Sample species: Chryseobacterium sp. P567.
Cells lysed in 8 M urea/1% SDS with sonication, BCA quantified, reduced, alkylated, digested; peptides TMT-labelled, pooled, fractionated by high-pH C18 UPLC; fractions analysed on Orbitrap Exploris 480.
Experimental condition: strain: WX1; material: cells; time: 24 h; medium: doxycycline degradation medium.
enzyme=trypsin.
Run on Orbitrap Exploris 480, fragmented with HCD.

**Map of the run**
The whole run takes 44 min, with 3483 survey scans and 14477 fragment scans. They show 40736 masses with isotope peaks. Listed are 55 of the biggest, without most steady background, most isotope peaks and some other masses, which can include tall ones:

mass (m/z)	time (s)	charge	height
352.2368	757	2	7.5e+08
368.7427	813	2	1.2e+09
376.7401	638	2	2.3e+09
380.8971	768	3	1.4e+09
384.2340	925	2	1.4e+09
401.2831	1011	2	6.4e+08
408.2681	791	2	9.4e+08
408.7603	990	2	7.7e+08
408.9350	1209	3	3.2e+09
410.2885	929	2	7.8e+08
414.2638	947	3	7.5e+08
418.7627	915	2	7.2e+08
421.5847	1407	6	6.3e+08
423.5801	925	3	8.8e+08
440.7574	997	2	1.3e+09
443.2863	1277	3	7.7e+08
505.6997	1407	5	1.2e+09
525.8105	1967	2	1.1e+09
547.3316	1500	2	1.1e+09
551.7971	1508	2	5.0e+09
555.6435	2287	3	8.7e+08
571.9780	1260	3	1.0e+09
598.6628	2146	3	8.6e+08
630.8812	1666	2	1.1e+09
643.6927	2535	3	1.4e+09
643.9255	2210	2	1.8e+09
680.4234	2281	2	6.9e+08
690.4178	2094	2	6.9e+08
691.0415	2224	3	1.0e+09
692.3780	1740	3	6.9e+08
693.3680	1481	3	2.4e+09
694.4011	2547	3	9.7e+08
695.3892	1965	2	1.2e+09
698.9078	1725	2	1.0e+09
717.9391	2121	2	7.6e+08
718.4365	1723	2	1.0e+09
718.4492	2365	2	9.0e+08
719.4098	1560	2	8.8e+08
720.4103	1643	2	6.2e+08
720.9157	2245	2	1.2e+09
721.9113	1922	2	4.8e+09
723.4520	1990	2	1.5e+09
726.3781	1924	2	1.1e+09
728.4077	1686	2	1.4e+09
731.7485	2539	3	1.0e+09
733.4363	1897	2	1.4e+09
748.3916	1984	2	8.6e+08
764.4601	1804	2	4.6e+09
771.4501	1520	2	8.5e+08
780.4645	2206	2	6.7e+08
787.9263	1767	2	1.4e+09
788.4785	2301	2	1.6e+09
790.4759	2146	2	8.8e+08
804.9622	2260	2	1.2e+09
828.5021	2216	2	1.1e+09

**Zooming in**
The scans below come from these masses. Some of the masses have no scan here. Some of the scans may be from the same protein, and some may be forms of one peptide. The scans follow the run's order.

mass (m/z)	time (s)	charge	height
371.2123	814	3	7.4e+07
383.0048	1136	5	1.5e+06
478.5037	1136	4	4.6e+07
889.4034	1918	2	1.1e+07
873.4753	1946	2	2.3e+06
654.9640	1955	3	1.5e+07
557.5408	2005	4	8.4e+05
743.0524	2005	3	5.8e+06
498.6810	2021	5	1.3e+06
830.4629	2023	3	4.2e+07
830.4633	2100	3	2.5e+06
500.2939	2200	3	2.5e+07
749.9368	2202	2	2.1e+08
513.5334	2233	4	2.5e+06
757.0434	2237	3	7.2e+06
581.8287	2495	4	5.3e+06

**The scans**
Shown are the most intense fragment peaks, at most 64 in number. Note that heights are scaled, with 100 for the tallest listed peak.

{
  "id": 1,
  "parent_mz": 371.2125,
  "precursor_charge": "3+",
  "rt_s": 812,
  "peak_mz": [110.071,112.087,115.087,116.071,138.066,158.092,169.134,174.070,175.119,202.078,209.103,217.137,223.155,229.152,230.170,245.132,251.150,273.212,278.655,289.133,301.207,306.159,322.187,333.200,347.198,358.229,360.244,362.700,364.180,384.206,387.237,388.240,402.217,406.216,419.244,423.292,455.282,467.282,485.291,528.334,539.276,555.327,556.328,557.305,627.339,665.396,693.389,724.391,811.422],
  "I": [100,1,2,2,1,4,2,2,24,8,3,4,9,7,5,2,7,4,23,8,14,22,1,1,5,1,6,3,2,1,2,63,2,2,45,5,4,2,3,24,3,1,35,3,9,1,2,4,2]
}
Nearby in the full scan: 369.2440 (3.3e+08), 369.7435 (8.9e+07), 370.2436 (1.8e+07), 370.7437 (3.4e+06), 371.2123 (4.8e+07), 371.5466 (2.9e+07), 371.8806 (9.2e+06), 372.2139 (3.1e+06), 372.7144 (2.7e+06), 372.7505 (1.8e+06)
Call: (+229.16)-ASPAHIMR
Certainty: near certain, 99%
Other contenders: none close
Peak identities: imm(H) 110.071 | imm(R-NH3) 112.087 | y1-NH3+ 158.092 | y1+ 175.119 | int(AH) 209.103 | int(IM-CO) 217.137 | int(HI-CO) 223.155 | whole tag 230.170 | int(IM) 245.132 | int(HI) 251.150 | a1+ 273.212 | y4++ 278.655 | y2-NH3+ 289.133 | b1+ 301.207 | y2+ 306.159 | int(AHI) 322.187 | b5++ 347.198 | a2+ 360.244 | y6++ 362.700 | b2+ 388.240 | y3-NH3+ 402.217 | y7++ 406.216 | y3+ 419.244 | b3-H2O+ 467.282 | b3+ 485.291 | a4+ 528.334 | y4-NH3+ 539.276 | b4+ 556.328 | y5+ 627.339 | a5+ 665.396 | b5+ 693.389 | y6+ 724.391 | y7+ 811.422

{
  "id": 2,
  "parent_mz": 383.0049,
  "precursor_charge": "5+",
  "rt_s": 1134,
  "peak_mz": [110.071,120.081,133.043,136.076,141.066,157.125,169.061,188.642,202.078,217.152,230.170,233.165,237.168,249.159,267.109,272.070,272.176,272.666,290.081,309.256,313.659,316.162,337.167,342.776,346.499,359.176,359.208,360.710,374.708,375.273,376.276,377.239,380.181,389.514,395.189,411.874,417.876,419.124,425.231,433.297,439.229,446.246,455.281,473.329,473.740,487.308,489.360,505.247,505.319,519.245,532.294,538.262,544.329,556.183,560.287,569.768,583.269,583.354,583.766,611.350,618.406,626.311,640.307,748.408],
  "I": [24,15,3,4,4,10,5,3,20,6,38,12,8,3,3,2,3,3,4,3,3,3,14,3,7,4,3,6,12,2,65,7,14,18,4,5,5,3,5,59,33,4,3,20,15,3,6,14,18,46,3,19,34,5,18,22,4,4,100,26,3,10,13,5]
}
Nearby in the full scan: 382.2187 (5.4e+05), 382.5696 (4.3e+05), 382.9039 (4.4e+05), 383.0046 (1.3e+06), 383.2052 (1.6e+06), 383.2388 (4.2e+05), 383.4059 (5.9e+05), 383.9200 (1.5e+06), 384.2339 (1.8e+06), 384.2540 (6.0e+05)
Call: (+229.16)-FPHHEC(+57.02)EIAQGK(+229.16)
Certainty: near certain, 99%
Other contenders: none close
Peak identities: imm(H) 110.071 | imm(F) 120.081 | imm(C(cam)) 133.043 | y1++ 188.642 | y2++ 217.152 | whole tag 230.170 | int(HE) 267.109 | int(EC(+57.02)-H2O) 272.070 | y3-NH3++ 272.666 | int(EC(+57.02)) 290.081 | b6+++ 346.499 | b4++ 374.708 | y1+ 376.276 | b1+ 377.239 | b7+++ 389.514 | int(EC(+57.02)E) 419.124 | y2+ 433.297 | b5++ 439.229 | b6++ 519.245 | y3-NH3+ 544.329 | int(HEC(+57.02)E) 556.183 | a3+ 583.354 | b7++ 583.766 | b3+ 611.350 | b8++ 640.307 | b4+ 748.408

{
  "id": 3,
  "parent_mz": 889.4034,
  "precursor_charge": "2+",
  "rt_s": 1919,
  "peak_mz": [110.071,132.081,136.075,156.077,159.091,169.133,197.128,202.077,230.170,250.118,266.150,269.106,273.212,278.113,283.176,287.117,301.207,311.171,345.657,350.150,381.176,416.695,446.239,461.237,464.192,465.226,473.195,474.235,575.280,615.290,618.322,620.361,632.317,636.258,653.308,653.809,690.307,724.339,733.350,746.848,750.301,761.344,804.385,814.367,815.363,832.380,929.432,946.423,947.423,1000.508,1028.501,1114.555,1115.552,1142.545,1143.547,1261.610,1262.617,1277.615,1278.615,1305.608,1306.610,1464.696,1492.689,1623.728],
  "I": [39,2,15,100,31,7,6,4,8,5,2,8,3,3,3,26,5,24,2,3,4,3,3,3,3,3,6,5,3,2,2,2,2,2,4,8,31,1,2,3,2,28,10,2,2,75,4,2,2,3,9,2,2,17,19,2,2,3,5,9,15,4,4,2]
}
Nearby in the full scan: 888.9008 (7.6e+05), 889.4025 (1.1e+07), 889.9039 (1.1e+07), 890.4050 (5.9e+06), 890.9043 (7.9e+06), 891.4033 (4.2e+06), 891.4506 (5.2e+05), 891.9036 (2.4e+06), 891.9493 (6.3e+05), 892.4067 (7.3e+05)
Call: (+229.16)-AC(+57.02)NDAAPVNYWMH
Certainty: near certain, 99%
Other contenders: none close
Peak identities: imm(H) 110.071 | imm(Y) 136.075 | y1+ 156.077 | imm(W) 159.091 | int(PV-CO) 169.133 | int(PV) 197.128 | whole tag 230.170 | int(NY-CO) 250.118 | y2-H2O+ 269.106 | a1+ 273.212 | int(NY) 278.113 | y2+ 287.117 | b1+ 301.207 | int(PVN) 311.171 | int(YW) 350.150 | b2+ 461.237 | int(NYW) 464.192 | y3+ 473.195 | int(PVNY) 474.235 | b3+ 575.280 | y4+ 636.258 | b4+ 690.307 | a5+ 733.350 | y5+ 750.301 | b5+ 761.344 | a6+ 804.385 | b6-H2O+ 814.367 | b6+ 832.380 | b7+ 929.432 | y7+ 946.423 | y7+ isotope 947.423 | a8+ 1000.508 | b8+ 1028.501 | a9+ 1114.555 | a9+ isotope 1115.552 | b9+ 1142.545 | b9+ isotope 1143.547 | a10+ 1277.615 | b10+ 1305.608

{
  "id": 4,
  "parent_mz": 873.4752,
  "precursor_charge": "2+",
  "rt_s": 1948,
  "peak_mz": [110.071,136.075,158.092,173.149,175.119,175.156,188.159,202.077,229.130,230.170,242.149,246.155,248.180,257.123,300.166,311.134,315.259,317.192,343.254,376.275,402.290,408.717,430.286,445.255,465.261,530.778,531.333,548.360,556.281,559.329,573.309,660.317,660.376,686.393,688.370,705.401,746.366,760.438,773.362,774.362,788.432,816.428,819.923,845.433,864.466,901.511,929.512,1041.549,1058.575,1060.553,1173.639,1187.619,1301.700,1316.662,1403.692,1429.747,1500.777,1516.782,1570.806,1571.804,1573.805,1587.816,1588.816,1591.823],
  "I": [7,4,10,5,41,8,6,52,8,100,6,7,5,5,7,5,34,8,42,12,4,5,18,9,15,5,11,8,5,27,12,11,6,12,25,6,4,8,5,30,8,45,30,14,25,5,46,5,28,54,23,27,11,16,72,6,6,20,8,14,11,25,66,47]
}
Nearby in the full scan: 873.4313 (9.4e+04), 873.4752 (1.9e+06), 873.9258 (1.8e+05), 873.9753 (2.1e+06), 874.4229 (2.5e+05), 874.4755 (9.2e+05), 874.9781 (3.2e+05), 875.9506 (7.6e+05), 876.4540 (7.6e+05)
Call: (+229.16)-LSEEQLMIQQAAR
Certainty: near certain, 99%
Other contenders: none close
Peak identities: y1-NH3+ 158.092 | y1+ 175.119 | y2-NH3+ 229.130 | whole tag 230.170 | int(QL) 242.149 | y2+ 246.155 | int(QQ) 257.123 | y3-NH3+ 300.166 | a1+ 315.259 | y3+ 317.192 | b1+ 343.254 | a2+ 402.290 | b2+ 430.286 | y4+ 445.255 | a3+ 531.333 | y5-NH3+ 556.281 | b3+ 559.329 | y5+ 573.309 | a4+ 660.376 | y6+ 686.393 | b4+ 688.370 | a5+ 788.432 | b5+ 816.428 | prec-H2O++ 864.466 | b6+ 929.512 | y9-NH3+ 1041.549 | y9+ 1058.575 | b7+ 1060.553 | b8+ 1173.639 | y10+ 1187.619 | b9+ 1301.700 | y11+ 1316.662 | y12+ 1403.692 | b10+ 1429.747

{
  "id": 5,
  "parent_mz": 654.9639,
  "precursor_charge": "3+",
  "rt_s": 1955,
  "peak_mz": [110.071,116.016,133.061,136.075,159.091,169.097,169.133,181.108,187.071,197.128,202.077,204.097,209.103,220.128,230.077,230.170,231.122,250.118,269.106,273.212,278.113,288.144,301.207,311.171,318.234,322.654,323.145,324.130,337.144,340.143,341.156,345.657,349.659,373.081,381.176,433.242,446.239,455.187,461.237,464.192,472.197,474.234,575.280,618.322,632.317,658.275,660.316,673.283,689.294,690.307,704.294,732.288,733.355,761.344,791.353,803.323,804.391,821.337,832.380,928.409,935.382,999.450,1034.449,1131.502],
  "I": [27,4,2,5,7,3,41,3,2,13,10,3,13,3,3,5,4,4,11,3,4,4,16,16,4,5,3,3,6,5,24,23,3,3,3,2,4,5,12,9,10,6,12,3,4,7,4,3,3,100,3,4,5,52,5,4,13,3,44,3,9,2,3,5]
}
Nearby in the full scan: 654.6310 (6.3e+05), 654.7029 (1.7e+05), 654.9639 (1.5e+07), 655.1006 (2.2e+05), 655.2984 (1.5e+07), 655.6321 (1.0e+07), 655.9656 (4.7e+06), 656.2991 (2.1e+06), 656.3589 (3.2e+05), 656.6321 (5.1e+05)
Compared with scan 3, the neutral mass is about 185.08 Da heavier. Recurring here: that scan's b1+, b2+, b3+, b4+, b5+ and b6+. Shifted by that mass: scan 3's y1+ to 341.156 (y3+ here), y2+ to 472.197 (y4+ here), y3+ to 658.275 (y5+ here), y4+ to 821.337 (y6+ here), y5+ to 935.382 (y7+ here).
Call: (+229.16)-AC(+57.02)NDAAPVNYWMHAN
Certainty: near certain, 99%
Other contenders: none close
Peak identities: imm(H) 110.071 | y1+ 133.061 | imm(Y) 136.075 | imm(W) 159.091 | int(AP) 169.097 | int(PV-CO) 169.133 | int(HA-CO) 181.108 | y2-NH3+ 187.071 | int(PV) 197.128 | y2+ 204.097 | int(HA) 209.103 | int(ND) 230.077 | whole tag 230.170 | int(NY-CO) 250.118 | int(MH) 269.106 | a1+ 273.212 | int(NY) 278.113 | b1+ 301.207 | int(PVN) 311.171 | y3-H2O+ 323.145 | y3-NH3+ 324.130 | int(MHA) 340.143 | y3+ 341.156 | a2+ 433.242 | int(WMH) 455.187 | b2+ 461.237 | int(NYW) 464.192 | y4+ 472.197 | int(PVNY) 474.234 | b3+ 575.280 | y5+ 658.275 | int(PVNYW) 660.316 | b4-NH3+ 673.283 | b4+ 690.307 | b5+ 761.344 | int(PVNYWM) 791.353 | a6+ 804.391 | y6+ 821.337 | b6+ 832.380 | y7+ 935.382 | y8+ 1034.449 | y9+ 1131.502

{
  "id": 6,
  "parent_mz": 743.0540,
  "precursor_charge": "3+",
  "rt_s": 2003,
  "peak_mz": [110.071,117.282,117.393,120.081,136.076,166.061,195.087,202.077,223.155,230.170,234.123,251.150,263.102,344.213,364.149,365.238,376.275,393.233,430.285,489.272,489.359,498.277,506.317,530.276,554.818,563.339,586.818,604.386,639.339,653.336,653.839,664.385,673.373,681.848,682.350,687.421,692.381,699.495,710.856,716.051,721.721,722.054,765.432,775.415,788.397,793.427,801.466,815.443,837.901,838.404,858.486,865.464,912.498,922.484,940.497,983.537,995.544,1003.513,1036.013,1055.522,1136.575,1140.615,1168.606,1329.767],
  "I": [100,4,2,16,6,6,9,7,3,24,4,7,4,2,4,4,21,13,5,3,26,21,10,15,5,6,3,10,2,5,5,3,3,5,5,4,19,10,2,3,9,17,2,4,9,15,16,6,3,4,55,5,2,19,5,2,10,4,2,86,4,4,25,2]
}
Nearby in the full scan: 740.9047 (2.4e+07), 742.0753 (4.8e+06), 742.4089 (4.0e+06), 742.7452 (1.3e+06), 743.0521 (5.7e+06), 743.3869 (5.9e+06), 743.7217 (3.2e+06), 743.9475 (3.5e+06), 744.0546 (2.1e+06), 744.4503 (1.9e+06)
Call: (+229.16)-YLGETFDIHGGGM(+15.99)DLK(+229.16)
Certainty: near certain, 99%
Other contenders: none close
Peak identities: imm(H) 110.071 | imm(F) 120.081 | imm(Y) 136.076 | int(HG) 195.087 | int(IH-CO) 223.155 | whole tag 230.170 | int(IH) 251.150 | int(FD) 263.102 | int(TFD) 364.149 | a1+ 365.238 | y1+ 376.275 | b1+ 393.233 | y2+ 489.359 | y8-CH4SO++ 498.277 | b2+ 506.317 | y8++ 530.276 | y9-CH4SO++ 554.818 | b3+ 563.339 | y9++ 586.818 | y3+ 604.386 | b9++ 653.336 | b9++ isotope 653.839 | a4+ 664.385 | b10++ 681.848 | b10++ isotope 682.350 | y4-CH4SO+ 687.421 | b4+ 692.381 | prec-CH4SO+++ 721.721 | prec-CH4SO+++ isotope 722.054 | a5+ 765.432 | b5-H2O+ 775.415 | b5+ 793.427 | y6-CH4SO+ 801.466 | y7-CH4SO+ 858.486 | y6+ 865.464 | a6+ 912.498 | y7+ 922.484 | b6+ 940.497 | y8-CH4SO+ 995.544 | b7+ 1055.522 | a8+ 1140.615 | b8+ 1168.606

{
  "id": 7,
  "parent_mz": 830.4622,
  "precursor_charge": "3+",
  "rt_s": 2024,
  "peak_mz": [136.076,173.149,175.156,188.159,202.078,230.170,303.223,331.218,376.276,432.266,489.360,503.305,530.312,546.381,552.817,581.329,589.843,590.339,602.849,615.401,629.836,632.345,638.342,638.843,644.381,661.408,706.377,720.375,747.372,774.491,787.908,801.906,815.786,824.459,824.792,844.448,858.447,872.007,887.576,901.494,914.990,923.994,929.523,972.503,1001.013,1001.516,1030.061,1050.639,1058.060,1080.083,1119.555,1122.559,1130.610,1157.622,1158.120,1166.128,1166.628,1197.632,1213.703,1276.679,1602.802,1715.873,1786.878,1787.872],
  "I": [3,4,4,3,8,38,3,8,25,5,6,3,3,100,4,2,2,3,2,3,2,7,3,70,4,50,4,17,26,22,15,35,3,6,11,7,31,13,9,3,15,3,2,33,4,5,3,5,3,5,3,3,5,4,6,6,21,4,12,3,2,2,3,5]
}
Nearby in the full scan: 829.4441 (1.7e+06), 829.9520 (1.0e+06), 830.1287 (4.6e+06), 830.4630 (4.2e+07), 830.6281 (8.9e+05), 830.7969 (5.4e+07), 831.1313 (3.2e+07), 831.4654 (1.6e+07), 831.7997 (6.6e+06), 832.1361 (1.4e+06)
Call: (+229.16)-TTAEDK(+229.16)GDYYLLN(+0.98)GIK(+229.16)
Certainty: near certain, 99%
Other contenders: none close
Peak identities: imm(Y) 136.076 | whole tag 230.170 | a1+ 303.223 | b1+ 331.218 | y1+ 376.276 | b2+ 432.266 | y2+ 489.360 | b3+ 503.305 | int(DK(+229.16)G) 530.312 | y3+ 546.381 | b6++ 552.817 | b7++ 581.329 | b8-H2O++ 629.836 | b4+ 632.345 | b8++ 638.843 | y4-NH3+ 644.381 | y4+ 661.408 | b9++ 720.375 | b5+ 747.372 | y5+ 774.491 | b10++ 801.906 | prec-H2O+++ 824.459 | prec-NH3+++ 824.792 | b11++ 858.447 | y11++ 872.007 | y6+ 887.576 | b12++ 914.990 | y12++ 929.523 | b13++ 972.503 | b14++ 1001.013 | b14++ isotope 1001.516 | y7+ 1050.639 | y15++ 1080.083 | y8+ 1213.703 | b8+ 1276.679 | b10+ 1602.802 | b11+ 1715.873

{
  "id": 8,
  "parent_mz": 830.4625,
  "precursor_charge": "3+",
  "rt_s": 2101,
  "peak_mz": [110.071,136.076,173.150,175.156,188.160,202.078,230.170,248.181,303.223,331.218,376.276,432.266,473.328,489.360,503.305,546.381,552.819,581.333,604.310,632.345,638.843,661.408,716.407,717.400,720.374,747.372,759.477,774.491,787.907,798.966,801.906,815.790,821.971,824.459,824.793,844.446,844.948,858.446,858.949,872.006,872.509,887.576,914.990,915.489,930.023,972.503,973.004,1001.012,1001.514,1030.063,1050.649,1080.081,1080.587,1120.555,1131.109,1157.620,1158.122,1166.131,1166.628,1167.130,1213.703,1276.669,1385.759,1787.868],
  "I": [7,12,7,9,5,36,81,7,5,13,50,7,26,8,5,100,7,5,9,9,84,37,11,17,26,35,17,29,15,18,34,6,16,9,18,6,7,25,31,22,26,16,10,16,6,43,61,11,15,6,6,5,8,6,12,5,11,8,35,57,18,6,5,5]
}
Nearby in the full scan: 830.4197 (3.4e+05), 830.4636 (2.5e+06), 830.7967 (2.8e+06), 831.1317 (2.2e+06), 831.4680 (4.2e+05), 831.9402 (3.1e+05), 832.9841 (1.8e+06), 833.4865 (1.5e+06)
Same precursor as scan 7. Recurring here: that scan's y3+, y4+, y5+, y6+, y7+, y8+, y11++ and y15++.
Call: (+229.16)-TTAEDK(+229.16)GDYYLLN(+0.98)GIK(+229.16)
Certainty: near certain, 99%
Other contenders: none close
Peak identities: imm(Y) 136.076 | whole tag 230.170 | a1+ 303.223 | b1+ 331.218 | y1+ 376.276 | b2+ 432.266 | y2+ 489.360 | b3+ 503.305 | y3+ 546.381 | b6++ 552.819 | b7++ 581.333 | b4+ 632.345 | b8++ 638.843 | y4+ 661.408 | b9++ 720.374 | b5+ 747.372 | y5+ 774.491 | b10++ 801.906 | prec-H2O+++ 824.459 | prec-NH3+++ 824.793 | b11++ 858.446 | b11++ isotope 858.949 | y11++ 872.006 | y11++ isotope 872.509 | y6+ 887.576 | b12++ 914.990 | b12++ isotope 915.489 | b13++ 972.503 | b13++ isotope 973.004 | b14++ 1001.012 | b14++ isotope 1001.514 | y7+ 1050.649 | y15++ 1080.081 | y15++ isotope 1080.587 | y8+ 1213.703 | b8+ 1276.669 | y10+ 1385.759

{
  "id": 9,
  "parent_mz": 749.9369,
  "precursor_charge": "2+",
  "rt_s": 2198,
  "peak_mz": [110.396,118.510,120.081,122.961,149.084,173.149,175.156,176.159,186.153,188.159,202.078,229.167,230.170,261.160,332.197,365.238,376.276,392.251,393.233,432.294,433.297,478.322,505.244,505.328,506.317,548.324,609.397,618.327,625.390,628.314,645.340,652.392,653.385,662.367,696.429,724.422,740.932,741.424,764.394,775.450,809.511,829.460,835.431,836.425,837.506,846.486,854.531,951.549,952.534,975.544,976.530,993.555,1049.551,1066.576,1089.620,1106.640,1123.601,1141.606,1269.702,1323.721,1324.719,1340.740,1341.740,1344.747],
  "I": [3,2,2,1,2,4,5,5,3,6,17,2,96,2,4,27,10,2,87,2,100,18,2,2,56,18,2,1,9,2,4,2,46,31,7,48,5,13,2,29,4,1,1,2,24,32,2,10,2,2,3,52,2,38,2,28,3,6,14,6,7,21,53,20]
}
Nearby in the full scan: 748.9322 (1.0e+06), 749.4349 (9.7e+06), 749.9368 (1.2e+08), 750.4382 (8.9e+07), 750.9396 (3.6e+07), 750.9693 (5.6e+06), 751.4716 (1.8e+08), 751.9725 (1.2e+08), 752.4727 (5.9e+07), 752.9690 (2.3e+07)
Call: (+229.16)-YIFALNDGK(+229.16)
Certainty: near certain, 99%
Other contenders: none close
Peak identities: imm(F) 120.081 | whole tag 230.170 | int(IF) 261.160 | int(IFA) 332.197 | a1+ 365.238 | y1+ 376.276 | b1+ 393.233 | y2+ 433.297 | a2+ 478.322 | b2+ 506.317 | y3+ 548.324 | a3+ 625.390 | y4-NH3+ 645.340 | b3+ 653.385 | y4+ 662.367 | a4+ 696.429 | b4+ 724.422 | prec-H2O++ 740.932 | prec-NH3++ 741.424 | y5+ 775.450 | a5+ 809.511 | y6-NH3+ 829.460 | b5+ 837.506 | y6+ 846.486 | b6+ 951.549 | y7-H2O+ 975.544 | y7-NH3+ 976.530 | y7+ 993.555 | b7-NH3+ 1049.551 | b7+ 1066.576 | y8-NH3+ 1089.620 | y8+ 1106.640 | b8+ 1123.601

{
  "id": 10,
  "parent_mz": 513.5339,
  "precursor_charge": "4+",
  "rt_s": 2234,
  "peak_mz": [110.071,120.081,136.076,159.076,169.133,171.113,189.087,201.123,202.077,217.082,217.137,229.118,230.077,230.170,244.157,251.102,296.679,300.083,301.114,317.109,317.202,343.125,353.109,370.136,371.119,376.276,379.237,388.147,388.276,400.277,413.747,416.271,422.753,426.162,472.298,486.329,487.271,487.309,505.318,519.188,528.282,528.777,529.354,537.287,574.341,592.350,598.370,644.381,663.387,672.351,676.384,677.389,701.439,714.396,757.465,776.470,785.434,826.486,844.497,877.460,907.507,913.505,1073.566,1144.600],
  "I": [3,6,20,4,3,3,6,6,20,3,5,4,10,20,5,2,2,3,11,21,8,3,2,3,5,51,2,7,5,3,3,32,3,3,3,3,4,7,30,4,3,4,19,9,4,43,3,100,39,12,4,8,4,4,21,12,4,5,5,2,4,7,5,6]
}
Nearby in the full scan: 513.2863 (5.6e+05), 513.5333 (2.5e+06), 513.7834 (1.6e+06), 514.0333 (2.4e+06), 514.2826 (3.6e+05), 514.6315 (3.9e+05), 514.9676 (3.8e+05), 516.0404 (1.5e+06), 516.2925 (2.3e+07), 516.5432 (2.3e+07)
Call: (+229.16)-SVLDISNDAMIASEK(+229.16)
Certainty: near certain, 99%
Other contenders: none close
Peak identities: int(AS) 159.076 | int(SE-CO) 189.087 | int(IS) 201.123 | int(SE) 217.082 | int(LD) 229.118 | int(ND) 230.077 | whole tag 230.170 | y2-H2O++ 244.157 | y3++ 296.679 | int(NDA) 301.114 | int(SND) 317.109 | b1+ 317.202 | y1+ 376.276 | int(SNDA) 388.147 | a2+ 388.276 | b2+ 416.271 | y2-H2O+ 487.309 | y2+ 505.318 | b3+ 529.354 | y3-H2O+ 574.341 | y3+ 592.350 | b4+ 644.381 | y4+ 663.387 | b5+ 757.465 | y5+ 776.470 | b6-H2O+ 826.486 | b6+ 844.497 | y6+ 907.507 | b8+ 1073.566 | b9+ 1144.600

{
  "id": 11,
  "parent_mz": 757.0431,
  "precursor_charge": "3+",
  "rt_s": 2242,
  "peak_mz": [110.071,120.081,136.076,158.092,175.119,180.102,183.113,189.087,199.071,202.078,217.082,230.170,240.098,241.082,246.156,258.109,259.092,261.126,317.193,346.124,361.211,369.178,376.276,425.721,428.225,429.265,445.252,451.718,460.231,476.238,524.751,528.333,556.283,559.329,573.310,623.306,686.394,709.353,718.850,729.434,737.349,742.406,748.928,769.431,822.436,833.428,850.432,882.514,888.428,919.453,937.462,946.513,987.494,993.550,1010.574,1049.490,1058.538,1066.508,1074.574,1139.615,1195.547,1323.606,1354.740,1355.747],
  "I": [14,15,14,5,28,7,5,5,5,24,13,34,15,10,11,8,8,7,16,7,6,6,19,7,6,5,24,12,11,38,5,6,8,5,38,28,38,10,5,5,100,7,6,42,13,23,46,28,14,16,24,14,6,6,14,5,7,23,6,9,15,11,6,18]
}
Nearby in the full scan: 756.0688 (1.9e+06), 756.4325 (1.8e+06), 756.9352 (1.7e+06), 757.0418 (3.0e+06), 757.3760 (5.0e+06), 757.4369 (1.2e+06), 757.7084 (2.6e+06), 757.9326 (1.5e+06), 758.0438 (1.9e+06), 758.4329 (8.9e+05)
Against scan 4, this peptide measures about 523.17 Da heavier. Shared peaks include that scan's y1+, y2+, y3+, y4+, y5+ and y6+.
Call: (+229.16)-MDFNLSEEQLM(+15.99)IQQAAR
Certainty: near certain, 99%
Other contenders: none close
Peak identities: imm(F) 120.081 | y1-NH3+ 158.092 | y1+ 175.119 | int(SE-CO) 189.087 | int(SE-H2O) 199.071 | int(SE) 217.082 | whole tag 230.170 | int(EQ-H2O) 240.098 | int(EE-H2O) 241.082 | y2+ 246.156 | int(EQ) 258.109 | int(EE) 259.092 | int(LM(+15.99)) 261.126 | y3+ 317.193 | int(SEE) 346.124 | b1+ 361.211 | y4-NH3+ 428.225 | y4+ 445.252 | b2+ 476.238 | y5-NH3+ 556.283 | y5+ 573.310 | b3+ 623.306 | y6+ 686.394 | a4+ 709.353 | b4+ 737.349 | y7-CH4SO+ 769.431 | a5+ 822.436 | y7+ 833.428 | b5+ 850.432 | y8-CH4SO+ 882.514 | b6-H2O+ 919.453 | b6+ 937.462 | y8+ 946.513 | y9-CH4SO+ 1010.574 | b7-NH3+ 1049.490 | b7+ 1066.508 | y9+ 1074.574 | y10-CH4SO+ 1139.615 | b8+ 1195.547 | b9+ 1323.606

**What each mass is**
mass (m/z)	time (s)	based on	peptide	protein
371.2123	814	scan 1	(+229.16)-ASPAHIMR	cysS
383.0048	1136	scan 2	(+229.16)-FPHHEC(+57.02)EIAQGK(+229.16)	cysS
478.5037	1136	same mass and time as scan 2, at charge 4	(+229.16)-FPHHEC(+57.02)EIAQGK(+229.16)	cysS
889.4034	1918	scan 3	(+229.16)-AC(+57.02)NDAAPVNYWMH	cysS
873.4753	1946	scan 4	(+229.16)-LSEEQLMIQQAAR	Cyclohex-1-ene-1-carbonyl-CoA dehydrogenase (A0A411DLF9)
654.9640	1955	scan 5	(+229.16)-AC(+57.02)NDAAPVNYWMHAN	cysS
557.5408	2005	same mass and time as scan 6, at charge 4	(+229.16)-YLGETFDIHGGGM(+15.99)DLK(+229.16)	cysS
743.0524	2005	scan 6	(+229.16)-YLGETFDIHGGGM(+15.99)DLK(+229.16)	cysS
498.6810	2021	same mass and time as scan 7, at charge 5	(+229.16)-TTAEDK(+229.16)GDYYLLN(+0.98)GIK(+229.16)	Cyclohex-1-ene-1-carbonyl-CoA dehydrogenase (A0A411DLF9)
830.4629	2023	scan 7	(+229.16)-TTAEDK(+229.16)GDYYLLN(+0.98)GIK(+229.16)	Cyclohex-1-ene-1-carbonyl-CoA dehydrogenase (A0A411DLF9)
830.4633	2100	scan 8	(+229.16)-TTAEDK(+229.16)GDYYLLN(+0.98)GIK(+229.16)	Cyclohex-1-ene-1-carbonyl-CoA dehydrogenase (A0A411DLF9)
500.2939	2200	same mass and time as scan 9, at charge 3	(+229.16)-YIFALNDGK(+229.16)	a variant or close relative of cysS
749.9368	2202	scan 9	(+229.16)-YIFALNDGK(+229.16)	a variant or close relative of cysS
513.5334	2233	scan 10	(+229.16)-SVLDISNDAMIASEK(+229.16)	cysS
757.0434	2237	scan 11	(+229.16)-MDFNLSEEQLM(+15.99)IQQAAR	Cyclohex-1-ene-1-carbonyl-CoA dehydrogenase (A0A411DLF9)
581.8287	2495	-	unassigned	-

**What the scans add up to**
- Scans 1, 2, 3, 5, 6, 9 and 10: 7 peptides of Cysteine--tRNA ligase (cysS, A0A411DND7, Chryseobacterium indologenes) or of its close relatives.
- Scans 4, 7, 8 and 11: 3 peptides of Cyclohex-1-ene-1-carbonyl-CoA dehydrogenase (EU348_08455, A0A411DLF9, Chryseobacterium indologenes). These scans cover residues 1-17 and 139-154 of its 379 residues.